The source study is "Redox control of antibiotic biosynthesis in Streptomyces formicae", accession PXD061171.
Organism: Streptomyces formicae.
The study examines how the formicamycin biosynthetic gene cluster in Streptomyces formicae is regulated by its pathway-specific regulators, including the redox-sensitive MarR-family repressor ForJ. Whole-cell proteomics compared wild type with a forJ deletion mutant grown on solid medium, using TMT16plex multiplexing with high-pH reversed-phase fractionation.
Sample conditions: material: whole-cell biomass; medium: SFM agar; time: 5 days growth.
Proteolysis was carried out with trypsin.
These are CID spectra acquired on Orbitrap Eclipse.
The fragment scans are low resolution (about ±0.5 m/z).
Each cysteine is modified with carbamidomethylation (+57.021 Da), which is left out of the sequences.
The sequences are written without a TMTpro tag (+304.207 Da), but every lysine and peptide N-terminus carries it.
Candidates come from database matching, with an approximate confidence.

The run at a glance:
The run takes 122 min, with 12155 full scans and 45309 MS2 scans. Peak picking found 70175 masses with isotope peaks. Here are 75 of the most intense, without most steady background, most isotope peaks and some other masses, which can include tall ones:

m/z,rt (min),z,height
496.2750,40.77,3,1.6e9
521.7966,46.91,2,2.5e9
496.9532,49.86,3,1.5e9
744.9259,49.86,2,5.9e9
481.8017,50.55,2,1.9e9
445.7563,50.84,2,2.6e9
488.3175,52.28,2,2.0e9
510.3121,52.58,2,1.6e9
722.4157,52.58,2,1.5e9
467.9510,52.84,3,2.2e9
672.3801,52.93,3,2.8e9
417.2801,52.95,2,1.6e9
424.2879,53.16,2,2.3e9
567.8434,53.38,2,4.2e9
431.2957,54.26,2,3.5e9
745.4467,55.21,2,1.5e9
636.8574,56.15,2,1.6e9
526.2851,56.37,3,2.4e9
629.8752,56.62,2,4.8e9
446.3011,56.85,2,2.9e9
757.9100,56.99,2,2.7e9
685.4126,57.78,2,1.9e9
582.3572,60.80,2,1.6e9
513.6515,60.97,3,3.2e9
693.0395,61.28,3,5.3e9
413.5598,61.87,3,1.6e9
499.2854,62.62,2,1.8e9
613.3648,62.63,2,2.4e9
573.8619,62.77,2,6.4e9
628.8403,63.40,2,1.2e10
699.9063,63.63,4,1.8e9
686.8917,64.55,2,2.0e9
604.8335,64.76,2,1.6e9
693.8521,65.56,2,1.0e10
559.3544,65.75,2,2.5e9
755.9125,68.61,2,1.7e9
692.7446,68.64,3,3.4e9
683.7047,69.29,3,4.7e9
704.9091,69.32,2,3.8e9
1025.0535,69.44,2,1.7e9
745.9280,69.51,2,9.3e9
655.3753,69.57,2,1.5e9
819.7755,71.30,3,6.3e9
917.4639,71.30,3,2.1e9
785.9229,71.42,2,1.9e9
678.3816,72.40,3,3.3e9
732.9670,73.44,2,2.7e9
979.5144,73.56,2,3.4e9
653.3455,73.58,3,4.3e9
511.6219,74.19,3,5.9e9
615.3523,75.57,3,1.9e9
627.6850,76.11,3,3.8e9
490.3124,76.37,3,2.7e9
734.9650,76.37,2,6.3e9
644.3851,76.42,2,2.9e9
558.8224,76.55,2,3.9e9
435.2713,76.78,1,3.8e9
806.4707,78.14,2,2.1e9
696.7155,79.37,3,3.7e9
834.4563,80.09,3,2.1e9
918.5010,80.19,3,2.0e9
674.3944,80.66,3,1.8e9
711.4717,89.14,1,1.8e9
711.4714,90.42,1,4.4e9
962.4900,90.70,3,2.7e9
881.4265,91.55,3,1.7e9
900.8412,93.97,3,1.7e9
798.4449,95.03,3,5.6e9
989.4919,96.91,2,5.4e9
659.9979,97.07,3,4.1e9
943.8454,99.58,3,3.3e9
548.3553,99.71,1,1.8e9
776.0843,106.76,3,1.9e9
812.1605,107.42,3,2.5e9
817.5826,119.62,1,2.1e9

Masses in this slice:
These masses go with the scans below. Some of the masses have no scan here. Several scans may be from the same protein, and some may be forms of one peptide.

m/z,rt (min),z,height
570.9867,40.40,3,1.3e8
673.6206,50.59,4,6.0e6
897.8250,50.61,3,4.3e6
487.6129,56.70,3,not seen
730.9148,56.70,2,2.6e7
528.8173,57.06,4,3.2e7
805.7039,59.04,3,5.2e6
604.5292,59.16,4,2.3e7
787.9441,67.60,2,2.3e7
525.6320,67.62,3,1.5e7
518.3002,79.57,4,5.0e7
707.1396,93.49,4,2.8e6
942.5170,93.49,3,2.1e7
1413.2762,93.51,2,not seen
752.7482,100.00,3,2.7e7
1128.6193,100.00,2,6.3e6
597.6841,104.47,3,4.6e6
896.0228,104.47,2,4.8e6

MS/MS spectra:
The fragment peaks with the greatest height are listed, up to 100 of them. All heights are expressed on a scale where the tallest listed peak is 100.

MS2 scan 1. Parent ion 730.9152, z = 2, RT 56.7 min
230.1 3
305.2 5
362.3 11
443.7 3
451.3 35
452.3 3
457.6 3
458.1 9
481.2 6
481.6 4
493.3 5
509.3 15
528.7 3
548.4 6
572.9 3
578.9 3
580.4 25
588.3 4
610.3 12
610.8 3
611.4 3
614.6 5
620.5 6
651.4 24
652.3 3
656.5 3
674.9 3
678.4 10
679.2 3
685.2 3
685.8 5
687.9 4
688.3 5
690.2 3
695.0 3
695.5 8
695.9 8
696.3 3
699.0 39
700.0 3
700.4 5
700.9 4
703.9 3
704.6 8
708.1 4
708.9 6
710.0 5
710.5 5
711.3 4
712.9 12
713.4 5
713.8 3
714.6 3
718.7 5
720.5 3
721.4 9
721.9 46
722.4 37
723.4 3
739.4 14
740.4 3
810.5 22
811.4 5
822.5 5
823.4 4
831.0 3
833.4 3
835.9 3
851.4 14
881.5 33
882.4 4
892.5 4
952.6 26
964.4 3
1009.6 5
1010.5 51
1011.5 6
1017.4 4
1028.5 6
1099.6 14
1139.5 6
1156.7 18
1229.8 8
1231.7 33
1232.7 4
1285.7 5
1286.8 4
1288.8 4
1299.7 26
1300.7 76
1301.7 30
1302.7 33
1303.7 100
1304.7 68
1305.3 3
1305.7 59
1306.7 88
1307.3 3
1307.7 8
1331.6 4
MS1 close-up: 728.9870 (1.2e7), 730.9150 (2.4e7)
Explained peaks: b7 (1010.5); precursor-18(2+) (721.9); y4 (722.4); y1 (451.3); b6 (881.5); y6 (952.6); y2 (580.4); y3 (651.4); b5 (810.5); b2 (509.3); y7 (1099.6); b4 (739.4); y5 (851.4); b3 (610.3); b1 (362.3); b4-18 (721.4); b7 M+1 (1011.5); a2 (481.2); b5 M+1 (811.4); b6 M+1 (882.4); y5-18 (833.4); b4 M+1 (740.4); y4 M+1 (723.4); y3 M+1 (652.3); y1 M+1 (452.3)
Peptide call: GFTEAAEK, probability 99%

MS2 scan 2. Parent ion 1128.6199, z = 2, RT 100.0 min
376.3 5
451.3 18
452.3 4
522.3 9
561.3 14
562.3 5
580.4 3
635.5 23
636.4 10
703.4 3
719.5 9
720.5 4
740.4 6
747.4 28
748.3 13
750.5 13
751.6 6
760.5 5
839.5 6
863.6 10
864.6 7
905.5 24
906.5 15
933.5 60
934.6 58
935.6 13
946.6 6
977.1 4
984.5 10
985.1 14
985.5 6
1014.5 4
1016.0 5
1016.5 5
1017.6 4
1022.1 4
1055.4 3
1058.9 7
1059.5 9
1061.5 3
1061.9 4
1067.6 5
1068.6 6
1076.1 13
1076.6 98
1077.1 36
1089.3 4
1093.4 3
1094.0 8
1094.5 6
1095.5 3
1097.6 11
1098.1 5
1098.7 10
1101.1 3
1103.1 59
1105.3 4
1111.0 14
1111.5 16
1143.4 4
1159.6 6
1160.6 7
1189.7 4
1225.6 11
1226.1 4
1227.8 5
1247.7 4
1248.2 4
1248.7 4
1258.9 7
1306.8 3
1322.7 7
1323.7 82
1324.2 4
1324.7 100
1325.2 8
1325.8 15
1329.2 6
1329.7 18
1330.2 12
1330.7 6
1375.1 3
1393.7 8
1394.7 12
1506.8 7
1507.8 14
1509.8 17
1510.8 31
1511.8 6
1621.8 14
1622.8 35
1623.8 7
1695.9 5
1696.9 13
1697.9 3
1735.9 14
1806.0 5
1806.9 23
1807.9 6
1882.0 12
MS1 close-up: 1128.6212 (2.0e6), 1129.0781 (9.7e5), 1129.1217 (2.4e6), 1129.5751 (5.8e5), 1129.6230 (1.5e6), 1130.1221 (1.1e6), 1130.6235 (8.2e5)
Explained peaks: y9 (1323.7); b5 (933.5); b4 (747.4); a5 (905.5); y12-17 (1806.9); y3 (635.5); y1 (451.3); y10 (1509.8); b11 (1621.8); b3 (561.3); y4 (750.5); b4 M+1 (748.3); y7 (1097.6); y3 M+1 (636.4); y5 (863.6); y2 (522.3); a4 (719.5); b9 (1393.7); b10 (1506.8); b8 (1322.7); y12-17 M+1 (1807.9); b7 (1159.6); y4 M+1 (751.6); b3 M+1 (562.3); b1 (376.3); y11 (1695.9); y1 M+1 (452.3); y9-17 (1306.8)
Peptide call: AGQWWPEYALDLAK, probability 99%

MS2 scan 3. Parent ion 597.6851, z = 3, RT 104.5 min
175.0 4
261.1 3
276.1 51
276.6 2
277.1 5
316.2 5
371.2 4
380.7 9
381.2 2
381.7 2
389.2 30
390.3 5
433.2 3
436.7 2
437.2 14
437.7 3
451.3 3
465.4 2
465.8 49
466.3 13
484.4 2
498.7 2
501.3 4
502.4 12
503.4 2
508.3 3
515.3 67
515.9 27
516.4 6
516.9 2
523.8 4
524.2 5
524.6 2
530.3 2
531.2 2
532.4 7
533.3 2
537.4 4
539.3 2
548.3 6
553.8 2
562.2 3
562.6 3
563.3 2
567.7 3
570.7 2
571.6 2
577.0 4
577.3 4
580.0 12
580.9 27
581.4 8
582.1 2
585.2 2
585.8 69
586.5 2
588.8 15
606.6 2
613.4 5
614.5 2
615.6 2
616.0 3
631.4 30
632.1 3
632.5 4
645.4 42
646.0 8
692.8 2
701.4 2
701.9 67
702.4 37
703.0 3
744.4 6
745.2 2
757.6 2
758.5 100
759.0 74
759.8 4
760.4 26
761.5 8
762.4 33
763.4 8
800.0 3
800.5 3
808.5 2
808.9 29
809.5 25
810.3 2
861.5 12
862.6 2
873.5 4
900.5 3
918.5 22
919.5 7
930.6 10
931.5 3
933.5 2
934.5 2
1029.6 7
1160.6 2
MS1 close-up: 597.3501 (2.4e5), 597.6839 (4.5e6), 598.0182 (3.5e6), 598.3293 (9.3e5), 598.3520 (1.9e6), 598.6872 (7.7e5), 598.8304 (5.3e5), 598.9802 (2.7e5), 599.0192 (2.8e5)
Explained peaks: b11(2+) (758.5); b7(2+) (515.3); b10(2+) (701.9); y2 (276.1); b6(2+) (465.8); b9(2+) (645.4); y6 (762.4); y5 or b3 (631.4); y3 (389.2); b12(2+) (808.9); y10(2+) or b8(2+) (580.9); b4 (760.4); y8 (918.5); b5(2+) (437.2); y7 (861.5); y4 (502.4); b6 (930.6); b4(2+) (380.7); b4 M+1 (761.5); y6 M+1 (763.4); y8 M+1 (919.5); b7 (1029.6); b2 (532.4); y6-18 (744.4); y3 M+1 (390.3); y3-18 (371.2); b5 (873.5); y8-18 (900.5); b1 (433.2); b6 M+1 (931.5); b12-18(2+) (800.0); y4 M+1 (503.4); y7 M+1 (862.6); b2 M+1 (533.3)
Peptide call: QVVELGVMELLTR, probability 99%

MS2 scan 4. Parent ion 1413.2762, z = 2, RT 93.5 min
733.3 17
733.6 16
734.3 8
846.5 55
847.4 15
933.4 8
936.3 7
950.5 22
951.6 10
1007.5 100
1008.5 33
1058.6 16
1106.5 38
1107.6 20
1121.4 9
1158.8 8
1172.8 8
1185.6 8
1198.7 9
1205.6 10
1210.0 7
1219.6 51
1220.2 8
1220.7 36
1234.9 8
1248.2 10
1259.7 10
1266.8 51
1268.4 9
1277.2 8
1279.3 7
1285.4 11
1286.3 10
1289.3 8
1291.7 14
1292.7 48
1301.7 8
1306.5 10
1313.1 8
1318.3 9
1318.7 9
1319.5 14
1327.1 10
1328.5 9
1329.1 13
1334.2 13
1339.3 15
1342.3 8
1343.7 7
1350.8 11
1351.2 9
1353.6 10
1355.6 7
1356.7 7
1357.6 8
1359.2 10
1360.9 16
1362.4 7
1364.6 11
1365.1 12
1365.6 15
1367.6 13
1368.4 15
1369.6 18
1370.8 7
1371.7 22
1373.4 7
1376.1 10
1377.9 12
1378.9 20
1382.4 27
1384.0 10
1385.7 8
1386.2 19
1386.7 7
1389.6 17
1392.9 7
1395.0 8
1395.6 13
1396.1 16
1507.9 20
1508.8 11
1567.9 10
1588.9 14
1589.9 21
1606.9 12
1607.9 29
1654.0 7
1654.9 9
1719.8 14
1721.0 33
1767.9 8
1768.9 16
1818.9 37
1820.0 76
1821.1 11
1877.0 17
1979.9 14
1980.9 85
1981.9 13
Explained peaks: y7 (1007.5); b5 (846.5); y9 (1219.6); y8 (1106.5); b14 (1818.9); y7 M+1 (1008.5); y6 (950.5); b12-17 (1589.9); b11 (1507.9); y8 M+1 (1107.6); b10-17 (1389.6); b7 (1058.6); b5 M+1 (847.4); b12-18 (1588.9); y16 (1979.9); b13 (1719.8); b12 (1606.9); b11 M+1 (1508.8); y6 M+1 (951.6); b9 (1259.7); y10 (1318.7); y13 M+1 (1654.9); y14 (1767.9); y10-17 (1301.7); y13 (1654.0)
Peptide call: LSVEIPDNSFTVIVGPNACGK, probability 99%

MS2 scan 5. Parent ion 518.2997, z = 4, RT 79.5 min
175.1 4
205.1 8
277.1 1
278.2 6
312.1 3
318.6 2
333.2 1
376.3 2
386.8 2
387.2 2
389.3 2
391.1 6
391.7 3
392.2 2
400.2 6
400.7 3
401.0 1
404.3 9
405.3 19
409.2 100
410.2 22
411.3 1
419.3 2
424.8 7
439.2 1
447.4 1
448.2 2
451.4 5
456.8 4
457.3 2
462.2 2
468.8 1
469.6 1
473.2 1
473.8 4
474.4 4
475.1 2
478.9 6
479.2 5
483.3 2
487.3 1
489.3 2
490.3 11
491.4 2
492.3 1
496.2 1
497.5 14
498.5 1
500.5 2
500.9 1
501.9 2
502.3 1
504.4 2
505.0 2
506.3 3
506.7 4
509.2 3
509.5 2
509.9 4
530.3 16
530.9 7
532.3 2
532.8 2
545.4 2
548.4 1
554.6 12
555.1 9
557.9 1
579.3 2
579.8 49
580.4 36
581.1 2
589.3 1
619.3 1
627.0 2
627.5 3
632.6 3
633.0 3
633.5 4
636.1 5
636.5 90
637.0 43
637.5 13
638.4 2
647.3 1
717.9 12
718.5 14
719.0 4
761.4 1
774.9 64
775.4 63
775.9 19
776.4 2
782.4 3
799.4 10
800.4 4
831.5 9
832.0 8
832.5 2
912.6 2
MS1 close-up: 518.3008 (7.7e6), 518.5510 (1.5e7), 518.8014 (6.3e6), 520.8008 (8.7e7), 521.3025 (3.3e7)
Explained peaks: y3 (409.2); y5 or b9(2+) (636.5); b11(2+) (774.9); b8(2+) (579.8); y3 M+1 (410.2); b7(2+) (530.3); b10(2+) (717.9); y6 (799.4); b12(2+) (831.5); y6 M+1 (800.4); y7(2+) (456.8); y1 (175.1); y8(2+) (506.3); y2 (312.1)
Peptide call: ADRDALLVLYNIPHR, probability 99%

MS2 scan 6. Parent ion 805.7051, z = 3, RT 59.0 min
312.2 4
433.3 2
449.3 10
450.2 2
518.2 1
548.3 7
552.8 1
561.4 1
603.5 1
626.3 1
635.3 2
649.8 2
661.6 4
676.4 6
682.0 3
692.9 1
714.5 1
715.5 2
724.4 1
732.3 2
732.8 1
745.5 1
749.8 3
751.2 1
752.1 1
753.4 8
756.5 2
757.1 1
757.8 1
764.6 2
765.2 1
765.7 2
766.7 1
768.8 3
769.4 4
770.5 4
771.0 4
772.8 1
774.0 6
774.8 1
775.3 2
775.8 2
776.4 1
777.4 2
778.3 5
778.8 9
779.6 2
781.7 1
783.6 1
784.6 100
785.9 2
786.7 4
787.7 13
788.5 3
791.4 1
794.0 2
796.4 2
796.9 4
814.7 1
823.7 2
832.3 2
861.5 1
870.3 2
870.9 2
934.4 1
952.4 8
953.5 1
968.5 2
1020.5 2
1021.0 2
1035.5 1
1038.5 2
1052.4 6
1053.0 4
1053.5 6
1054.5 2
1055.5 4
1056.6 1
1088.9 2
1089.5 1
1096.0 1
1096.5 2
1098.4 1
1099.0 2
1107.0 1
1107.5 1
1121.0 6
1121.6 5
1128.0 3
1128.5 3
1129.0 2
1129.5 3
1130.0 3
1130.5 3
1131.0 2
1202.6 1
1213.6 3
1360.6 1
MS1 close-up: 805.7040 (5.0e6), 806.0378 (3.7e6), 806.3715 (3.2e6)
Explained peaks: y3 (449.3); b5 (952.4); y4 (548.3); b14(2+) (1052.4); b3 (676.4); b15(2+) (1121.0); y2 (312.2); y8 (1055.5); b7 (1213.6); y10(2+) (682.0); y11(2+) (732.3); a4 (777.4); y7 (968.5); y8-17 (1038.5); y3 M+1 (450.2); y8 M+1 (1056.6); b5 M+1 (953.5)
Peptide call: QQDEFTCM[+15.9949]SCFLVHHR, probability 99%

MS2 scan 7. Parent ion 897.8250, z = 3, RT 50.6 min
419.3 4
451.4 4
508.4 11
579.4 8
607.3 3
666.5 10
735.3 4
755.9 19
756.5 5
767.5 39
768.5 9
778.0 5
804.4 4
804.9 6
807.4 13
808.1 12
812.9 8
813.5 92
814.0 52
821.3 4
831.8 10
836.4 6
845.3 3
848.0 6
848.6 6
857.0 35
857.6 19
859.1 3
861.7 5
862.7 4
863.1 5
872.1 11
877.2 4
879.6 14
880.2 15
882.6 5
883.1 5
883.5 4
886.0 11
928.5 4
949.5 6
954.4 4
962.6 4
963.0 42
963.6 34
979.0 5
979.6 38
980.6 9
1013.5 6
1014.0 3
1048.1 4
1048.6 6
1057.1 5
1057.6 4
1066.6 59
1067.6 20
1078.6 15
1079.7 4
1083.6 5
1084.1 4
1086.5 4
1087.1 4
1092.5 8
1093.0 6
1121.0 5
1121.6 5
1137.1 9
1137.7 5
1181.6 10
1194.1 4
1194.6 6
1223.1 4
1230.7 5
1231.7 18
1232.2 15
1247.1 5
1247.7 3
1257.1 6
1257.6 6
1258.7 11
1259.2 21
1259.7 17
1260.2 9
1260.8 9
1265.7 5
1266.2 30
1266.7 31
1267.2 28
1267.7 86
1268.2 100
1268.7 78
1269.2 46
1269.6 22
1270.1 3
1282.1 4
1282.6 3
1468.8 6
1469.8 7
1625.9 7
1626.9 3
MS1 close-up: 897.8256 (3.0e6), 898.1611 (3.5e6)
Explained peaks: b9(2+) (813.5); y8 (1066.6); b12(2+) (963.0); y5 (767.5); y7 (979.6); b10(2+) (857.0); y8 M+1 (1067.6); b8(2+) (755.9); b7 (1078.6); y10(2+) (807.4); y2 (508.4); y11(2+) (872.1); y9 (1181.6); y4 (666.5); y5 M+1 (768.5); y16(2+) (1137.1); y7 M+1 (980.6); y3 (579.4); b9 (1625.9); b6 (949.5); b5 (836.4); b14(2+) (1057.1); y6 (882.6); y7-17 (962.6); b7 M+1 (1079.7); y15(2+) (1086.5); b4 (735.3); b1 (419.3); y12(2+) (928.5); y1 (451.4); b9 M+1 (1626.9); b3 (607.3)
Peptide call: NTSQTLEKDSPDTSAGK, probability 99%

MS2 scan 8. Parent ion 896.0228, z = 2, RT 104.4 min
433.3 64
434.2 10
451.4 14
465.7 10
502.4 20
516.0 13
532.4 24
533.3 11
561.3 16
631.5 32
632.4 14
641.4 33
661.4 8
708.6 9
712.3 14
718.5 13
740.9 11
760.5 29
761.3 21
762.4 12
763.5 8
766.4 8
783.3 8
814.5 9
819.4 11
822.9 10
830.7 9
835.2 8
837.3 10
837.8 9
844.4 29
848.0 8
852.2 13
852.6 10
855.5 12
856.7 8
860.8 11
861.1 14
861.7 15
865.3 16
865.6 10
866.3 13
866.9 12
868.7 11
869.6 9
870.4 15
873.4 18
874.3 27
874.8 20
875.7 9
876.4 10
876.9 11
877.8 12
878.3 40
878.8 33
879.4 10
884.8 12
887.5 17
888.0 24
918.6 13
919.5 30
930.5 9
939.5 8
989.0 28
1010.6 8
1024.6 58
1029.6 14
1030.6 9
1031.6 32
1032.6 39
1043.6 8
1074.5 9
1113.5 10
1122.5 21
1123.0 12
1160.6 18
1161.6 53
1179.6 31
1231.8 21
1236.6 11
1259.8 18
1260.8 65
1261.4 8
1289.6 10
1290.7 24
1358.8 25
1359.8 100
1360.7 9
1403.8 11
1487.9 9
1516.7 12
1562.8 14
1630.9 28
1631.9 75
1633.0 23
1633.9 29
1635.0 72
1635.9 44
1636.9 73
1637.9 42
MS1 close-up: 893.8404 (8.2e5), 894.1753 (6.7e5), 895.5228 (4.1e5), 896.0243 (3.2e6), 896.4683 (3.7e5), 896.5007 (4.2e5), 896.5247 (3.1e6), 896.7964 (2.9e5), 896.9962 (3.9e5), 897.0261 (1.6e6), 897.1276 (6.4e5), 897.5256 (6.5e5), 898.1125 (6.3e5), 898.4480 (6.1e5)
The same neutral mass as scan 3, in a different charge state and at about the same time. Shared peaks include that scan's b1, b2, b4, b7, y4, y6, y7 and y8.
Explained peaks: b1 (433.3); y9 (1031.6); y5 or b3 (631.5); b4 (760.5); y12 (1358.8); b2 (532.4); y4 (502.4); y10 (1160.6); y11 (1259.8); y7 (861.7); b7 (1029.6); y8 (918.6); y6 (762.4); b5-18 (855.5); b2 M+1 (533.3); b1 M+1 (434.2); b7 M+1 (1030.6)
Peptide call: QVVELGVMELLTR, probability 99%

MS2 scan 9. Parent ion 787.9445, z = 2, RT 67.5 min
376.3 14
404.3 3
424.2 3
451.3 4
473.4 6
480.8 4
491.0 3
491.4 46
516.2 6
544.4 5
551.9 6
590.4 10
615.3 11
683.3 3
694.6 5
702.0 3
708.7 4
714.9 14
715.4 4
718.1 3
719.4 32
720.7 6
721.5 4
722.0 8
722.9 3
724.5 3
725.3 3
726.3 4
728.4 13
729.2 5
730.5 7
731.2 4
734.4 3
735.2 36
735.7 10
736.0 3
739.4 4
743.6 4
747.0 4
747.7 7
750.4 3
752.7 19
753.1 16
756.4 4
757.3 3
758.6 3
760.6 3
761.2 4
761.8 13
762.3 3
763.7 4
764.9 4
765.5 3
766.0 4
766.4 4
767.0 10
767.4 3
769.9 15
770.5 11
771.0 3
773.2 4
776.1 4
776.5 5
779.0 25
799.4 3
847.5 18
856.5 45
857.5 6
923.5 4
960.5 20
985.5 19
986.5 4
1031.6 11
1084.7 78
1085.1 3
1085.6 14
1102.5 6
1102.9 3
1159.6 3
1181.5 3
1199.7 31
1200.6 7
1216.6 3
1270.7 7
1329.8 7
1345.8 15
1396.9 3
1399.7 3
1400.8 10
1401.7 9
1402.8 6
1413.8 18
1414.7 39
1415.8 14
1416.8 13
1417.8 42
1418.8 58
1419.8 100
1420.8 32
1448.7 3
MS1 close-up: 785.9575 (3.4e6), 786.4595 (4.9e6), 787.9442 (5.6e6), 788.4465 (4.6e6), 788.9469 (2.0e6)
Explained peaks: y12 (1084.7); b2 (491.4); y10 (856.5); b4 (719.4); y13 (1199.7); precursor-18(2+) (779.0); b7 (960.5); y11 (985.5); b6 (847.5); b1 (376.3); y8 (728.4); y7 (615.3); b8 (1031.6); b3 (590.4); b13 (1400.8); b13 M+1 (1401.7); b12 (1329.8); y13 M+1 (1200.6); y10 M+1 (857.5); y6 (544.4); b5 (776.5); y11 M+1 (986.5); y9 (799.4); b10 (1159.6); b11 (1216.6)
Peptide call: ADVEGAIAAGGLAR, probability 99%

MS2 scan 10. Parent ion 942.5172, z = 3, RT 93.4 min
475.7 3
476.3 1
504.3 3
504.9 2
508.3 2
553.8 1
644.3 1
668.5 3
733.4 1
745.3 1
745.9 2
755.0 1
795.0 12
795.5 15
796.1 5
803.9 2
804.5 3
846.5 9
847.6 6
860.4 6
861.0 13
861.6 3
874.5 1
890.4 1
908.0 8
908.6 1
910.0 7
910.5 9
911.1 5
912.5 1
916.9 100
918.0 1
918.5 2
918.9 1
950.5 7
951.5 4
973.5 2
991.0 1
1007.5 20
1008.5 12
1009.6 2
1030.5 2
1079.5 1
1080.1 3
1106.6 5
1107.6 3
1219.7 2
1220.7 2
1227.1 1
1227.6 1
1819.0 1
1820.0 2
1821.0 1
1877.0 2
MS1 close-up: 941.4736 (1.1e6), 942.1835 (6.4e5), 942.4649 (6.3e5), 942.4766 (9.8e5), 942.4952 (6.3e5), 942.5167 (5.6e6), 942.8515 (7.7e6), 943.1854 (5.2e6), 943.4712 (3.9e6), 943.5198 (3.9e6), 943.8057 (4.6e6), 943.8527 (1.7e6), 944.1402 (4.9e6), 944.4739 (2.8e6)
The same neutral mass as scan 4, in a different charge state and at about the same time. Recurring here: that scan's b5, b14, y6, y7, y8 and y9.
Explained peaks: y7 (1007.5); b13(2+) (861.0); b12-18(2+) (795.0); y7 M+1 (1008.5); b5 (846.5); y6 (950.5); b14(2+) (910.0); b5 M+1 (847.6); y8 (1106.6); y6 M+1 (951.5); y6(2+) (475.7); y3 (668.5); y7(2+) (504.3); y8 M+1 (1107.6); y2 (508.3); y9 (1219.7); y9 M+1 (1220.7); b14 (1819.0)
Peptide call: LSVEIPDNSFTVIVGPNACGK, probability 90%

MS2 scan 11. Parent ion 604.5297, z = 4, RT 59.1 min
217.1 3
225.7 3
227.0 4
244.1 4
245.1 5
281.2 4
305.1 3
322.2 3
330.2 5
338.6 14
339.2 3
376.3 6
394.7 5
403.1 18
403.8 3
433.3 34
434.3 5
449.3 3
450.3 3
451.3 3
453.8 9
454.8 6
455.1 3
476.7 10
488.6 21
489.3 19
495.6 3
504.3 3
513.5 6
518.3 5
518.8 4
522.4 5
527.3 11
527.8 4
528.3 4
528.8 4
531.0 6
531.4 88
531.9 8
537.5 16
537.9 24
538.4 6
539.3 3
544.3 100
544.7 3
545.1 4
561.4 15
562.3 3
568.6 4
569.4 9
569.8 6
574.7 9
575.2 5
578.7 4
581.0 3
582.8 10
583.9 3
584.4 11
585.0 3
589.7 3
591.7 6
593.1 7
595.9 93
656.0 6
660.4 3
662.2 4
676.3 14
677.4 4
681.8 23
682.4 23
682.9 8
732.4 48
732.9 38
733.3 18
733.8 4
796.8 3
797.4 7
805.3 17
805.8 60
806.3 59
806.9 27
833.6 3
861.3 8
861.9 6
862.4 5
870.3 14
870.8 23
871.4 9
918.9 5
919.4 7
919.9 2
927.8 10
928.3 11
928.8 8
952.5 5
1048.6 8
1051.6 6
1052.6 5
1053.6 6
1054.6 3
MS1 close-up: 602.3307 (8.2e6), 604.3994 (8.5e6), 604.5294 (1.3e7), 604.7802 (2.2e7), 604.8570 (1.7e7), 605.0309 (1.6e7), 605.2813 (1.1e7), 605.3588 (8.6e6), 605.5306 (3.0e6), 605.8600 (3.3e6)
Same neutral mass as scan 6, at another charge and at about the same time. The peaks in common include that scan's b3, b5, y3, y10(2+) and y11(2+).
Explained peaks: b2-17 (544.3); y12(2+) (805.8); y11(2+) (732.4); b1 (433.3); y12(3+) (537.9); y13(2+) (870.8); y10(2+) (681.8); y11(3+) (488.6); b4 (805.3); b2 (561.4); b3(2+) (338.6); b3 (676.3); y14(2+) (928.3); b6(2+) (527.3); b5(2+) (476.7); y13-18(2+) (861.3); b6 (1053.6); b5 (952.5); b1 M+1 (434.3); b3 M+1 (677.4); b6 M+1 (1054.6); b2 M+1 (562.3); y3 (449.3)
Peptide call: QQDEFTCM[+15.9949]SCFLVHHR, probability 98%

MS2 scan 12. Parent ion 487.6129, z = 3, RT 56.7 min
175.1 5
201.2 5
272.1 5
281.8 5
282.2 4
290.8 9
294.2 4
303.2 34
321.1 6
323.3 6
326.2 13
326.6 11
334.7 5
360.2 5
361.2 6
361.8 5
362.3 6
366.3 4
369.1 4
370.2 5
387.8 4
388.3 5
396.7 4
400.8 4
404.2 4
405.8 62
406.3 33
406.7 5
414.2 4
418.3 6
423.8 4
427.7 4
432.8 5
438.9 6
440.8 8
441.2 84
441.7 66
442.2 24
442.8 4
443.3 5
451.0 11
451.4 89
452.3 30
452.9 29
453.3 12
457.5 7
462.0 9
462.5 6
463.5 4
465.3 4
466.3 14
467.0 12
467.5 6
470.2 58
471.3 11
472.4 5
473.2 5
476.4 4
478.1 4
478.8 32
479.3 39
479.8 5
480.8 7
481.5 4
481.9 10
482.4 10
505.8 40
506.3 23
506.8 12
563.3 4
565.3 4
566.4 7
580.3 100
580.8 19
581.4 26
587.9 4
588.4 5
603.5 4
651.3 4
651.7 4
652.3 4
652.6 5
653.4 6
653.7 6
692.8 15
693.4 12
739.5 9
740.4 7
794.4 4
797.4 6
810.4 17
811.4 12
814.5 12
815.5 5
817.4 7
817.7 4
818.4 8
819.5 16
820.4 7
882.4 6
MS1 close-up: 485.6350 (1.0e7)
The same neutral mass as scan 1, in a different charge state and at about the same time. Shared peaks include that scan's b4, b5, y1, y2 and y3.
Explained peaks: y2 (580.3); y1 (451.4); b6(2+) (441.2); b5(2+) (405.8); b7(2+) (505.8); y1 M+1 (452.3); b5 (810.4); y3(2+) (326.2); precursor-18(3+) (481.9); y2(2+) (290.8); b4 (739.5); y3 (651.3)
Peptide call: GFTEAAEK, probability 99%

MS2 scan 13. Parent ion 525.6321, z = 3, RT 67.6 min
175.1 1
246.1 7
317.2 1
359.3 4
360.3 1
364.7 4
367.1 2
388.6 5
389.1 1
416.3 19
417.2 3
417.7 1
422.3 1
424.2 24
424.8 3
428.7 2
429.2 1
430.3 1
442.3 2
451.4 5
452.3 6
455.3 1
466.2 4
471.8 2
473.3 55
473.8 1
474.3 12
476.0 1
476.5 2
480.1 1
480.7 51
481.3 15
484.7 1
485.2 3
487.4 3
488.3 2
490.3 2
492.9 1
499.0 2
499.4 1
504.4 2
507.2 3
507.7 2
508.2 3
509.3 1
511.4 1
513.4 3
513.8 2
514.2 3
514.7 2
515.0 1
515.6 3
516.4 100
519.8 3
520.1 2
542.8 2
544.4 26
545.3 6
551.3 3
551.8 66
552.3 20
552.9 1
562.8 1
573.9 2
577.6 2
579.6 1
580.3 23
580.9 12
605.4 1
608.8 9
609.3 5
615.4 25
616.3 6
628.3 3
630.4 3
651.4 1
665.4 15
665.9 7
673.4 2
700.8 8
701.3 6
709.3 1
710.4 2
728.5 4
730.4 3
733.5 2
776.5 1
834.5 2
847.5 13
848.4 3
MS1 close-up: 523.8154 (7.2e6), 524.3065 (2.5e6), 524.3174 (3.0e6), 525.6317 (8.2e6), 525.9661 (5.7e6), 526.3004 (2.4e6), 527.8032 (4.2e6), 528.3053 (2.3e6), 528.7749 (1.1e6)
The same neutral mass as scan 9, at another charge and at about the same time. Recurring here: scan 9's b6, y6, y7 and y8.
Explained peaks: b8(2+) (516.4); b9(2+) (551.8); y5 (473.3); b7(2+) (480.7); y6 (544.4); y7 (615.4); b10(2+) (580.3); y4 (416.3); b12(2+) (665.4); b6 (847.5); b11(2+) (608.8); b13(2+) (700.8); y2 (246.1); y6 M+1 (545.3); y7 M+1 (616.3); y8(2+) (364.7); y8 (728.5); y3 (359.3); b6 M+1 (848.4); y4 M+1 (417.2); y3 M+1 (360.3)
Peptide call: ADVEGAIAAGGLAR, probability 99%

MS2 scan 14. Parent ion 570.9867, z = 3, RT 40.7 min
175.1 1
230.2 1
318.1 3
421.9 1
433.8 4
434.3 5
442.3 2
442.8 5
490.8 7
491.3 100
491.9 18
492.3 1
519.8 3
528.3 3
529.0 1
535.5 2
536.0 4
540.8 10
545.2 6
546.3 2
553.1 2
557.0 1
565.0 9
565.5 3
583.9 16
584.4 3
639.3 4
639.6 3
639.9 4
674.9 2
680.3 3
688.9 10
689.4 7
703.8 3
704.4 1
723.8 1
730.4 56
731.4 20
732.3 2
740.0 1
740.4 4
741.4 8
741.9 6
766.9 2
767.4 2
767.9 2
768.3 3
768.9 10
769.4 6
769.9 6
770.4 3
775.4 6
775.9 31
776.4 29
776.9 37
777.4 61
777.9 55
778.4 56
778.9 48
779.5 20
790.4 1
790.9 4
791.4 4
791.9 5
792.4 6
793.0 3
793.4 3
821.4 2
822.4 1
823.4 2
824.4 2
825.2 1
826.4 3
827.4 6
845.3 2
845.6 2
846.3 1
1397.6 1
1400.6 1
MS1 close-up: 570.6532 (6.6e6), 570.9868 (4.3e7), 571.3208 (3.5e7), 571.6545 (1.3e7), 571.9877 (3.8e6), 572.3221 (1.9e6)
Explained peaks: b3(2+) (491.3); y6 (730.4); y6 M+1 (731.4); b5(2+) (583.9); b7(2+) (688.9); b8(2+) (768.9); precursor-18(3+) (565.0); y4 (545.2); b1 (434.3); y8(2+) (639.3); b2(2+) (433.8); b4(2+) (519.8); y2-17 (318.1); y7 (845.3); y4 M+1 (546.3)
Peptide call: EKN[+0.9840]GQPICR, probability 98%

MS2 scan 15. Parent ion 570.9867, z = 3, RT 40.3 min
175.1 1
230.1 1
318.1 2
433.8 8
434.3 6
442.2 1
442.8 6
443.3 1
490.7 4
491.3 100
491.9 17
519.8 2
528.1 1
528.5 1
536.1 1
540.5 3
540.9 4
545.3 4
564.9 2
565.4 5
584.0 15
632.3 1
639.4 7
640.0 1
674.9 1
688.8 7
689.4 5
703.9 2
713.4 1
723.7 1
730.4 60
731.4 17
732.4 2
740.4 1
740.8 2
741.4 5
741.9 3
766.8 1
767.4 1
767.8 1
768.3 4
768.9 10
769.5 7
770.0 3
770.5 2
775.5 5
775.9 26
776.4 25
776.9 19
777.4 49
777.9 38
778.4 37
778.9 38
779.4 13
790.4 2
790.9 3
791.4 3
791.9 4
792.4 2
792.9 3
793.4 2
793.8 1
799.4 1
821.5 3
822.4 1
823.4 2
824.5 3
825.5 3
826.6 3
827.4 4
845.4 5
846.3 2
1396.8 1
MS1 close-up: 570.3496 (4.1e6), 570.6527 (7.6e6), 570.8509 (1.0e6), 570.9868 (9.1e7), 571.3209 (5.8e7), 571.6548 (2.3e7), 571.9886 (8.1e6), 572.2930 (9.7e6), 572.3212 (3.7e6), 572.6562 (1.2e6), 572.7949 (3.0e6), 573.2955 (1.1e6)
Same precursor as scan 14 and at about the same time. Recurring here: scan 14's b3(2+), b5(2+), b7(2+), b8(2+), y4, y6, y7 and y8(2+).
Explained peaks: b3(2+) (491.3); y6 (730.4); y6 M+1 (731.4); b5(2+) (584.0); b8(2+) (768.9); b2(2+) (433.8); b7(2+) (688.8); y8(2+) (639.4); b1 (434.3); y7 (845.4); y4 (545.3); y7 M+1 (846.3)
Peptide call: EKN[+0.9840]GQPICR, probability 99%

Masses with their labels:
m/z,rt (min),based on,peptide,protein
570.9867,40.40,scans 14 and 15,EKN[+0.9840]GQPICR,dUTPase (A0A291QH28)
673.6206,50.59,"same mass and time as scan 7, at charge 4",NTSQTLEKDSPDTSAGK,Alkaline shock protein 23 (A0A291Q4V4)
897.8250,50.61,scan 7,NTSQTLEKDSPDTSAGK,Alkaline shock protein 23 (A0A291Q4V4)
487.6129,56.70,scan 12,GFTEAAEK,Glucanase (A0A291Q8X3)
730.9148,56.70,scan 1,GFTEAAEK,Glucanase (A0A291Q8X3)
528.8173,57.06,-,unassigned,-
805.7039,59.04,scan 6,QQDEFTCM[+15.9949]SCFLVHHR,dUTPase (A0A291QH28)
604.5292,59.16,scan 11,QQDEFTCM[+15.9949]SCFLVHHR,dUTPase (A0A291QH28)
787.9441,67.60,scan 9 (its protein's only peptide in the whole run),ADVEGAIAAGGLAR,Dihydrolipoamide acetyltransferase component of pyruvate dehydrogenase complex (A0A291QBG0) (rests on one peptide)
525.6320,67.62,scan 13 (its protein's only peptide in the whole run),ADVEGAIAAGGLAR,Dihydrolipoamide acetyltransferase component of pyruvate dehydrogenase complex (A0A291QBG0) (rests on one peptide)
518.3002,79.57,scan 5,ADRDALLVLYNIPHR,Glucanase (A0A291Q8X3)
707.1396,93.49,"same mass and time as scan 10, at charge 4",LSVEIPDNSFTVIVGPNACGK,"ABC-type Fe3+-siderophore transport system, ATPase component (A0A291Q5I8)"
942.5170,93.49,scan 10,LSVEIPDNSFTVIVGPNACGK,"ABC-type Fe3+-siderophore transport system, ATPase component (A0A291Q5I8)"
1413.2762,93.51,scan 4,LSVEIPDNSFTVIVGPNACGK,"ABC-type Fe3+-siderophore transport system, ATPase component (A0A291Q5I8)"
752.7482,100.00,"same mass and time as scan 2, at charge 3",AGQWWPEYALDLAK,Glucanase (A0A291Q8X3)
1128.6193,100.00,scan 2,AGQWWPEYALDLAK,Glucanase (A0A291Q8X3)
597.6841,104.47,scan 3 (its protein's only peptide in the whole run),QVVELGVMELLTR,pta (rests on one peptide)
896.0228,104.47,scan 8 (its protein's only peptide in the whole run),QVVELGVMELLTR,pta (rests on one peptide)

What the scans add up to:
- Scans 1, 2, 5 and 12: 3 peptides of Glucanase (KY5_2990c, A0A291Q8X3). These scans cover residues 108-130 and 327-340 of its 343 residues.
- Scans 6, 11, 14 and 15: 2 peptides of dUTPase (KY5_5993, A0A291QH28). These scans cover residues 66-81 and 87-95 of its 98 residues.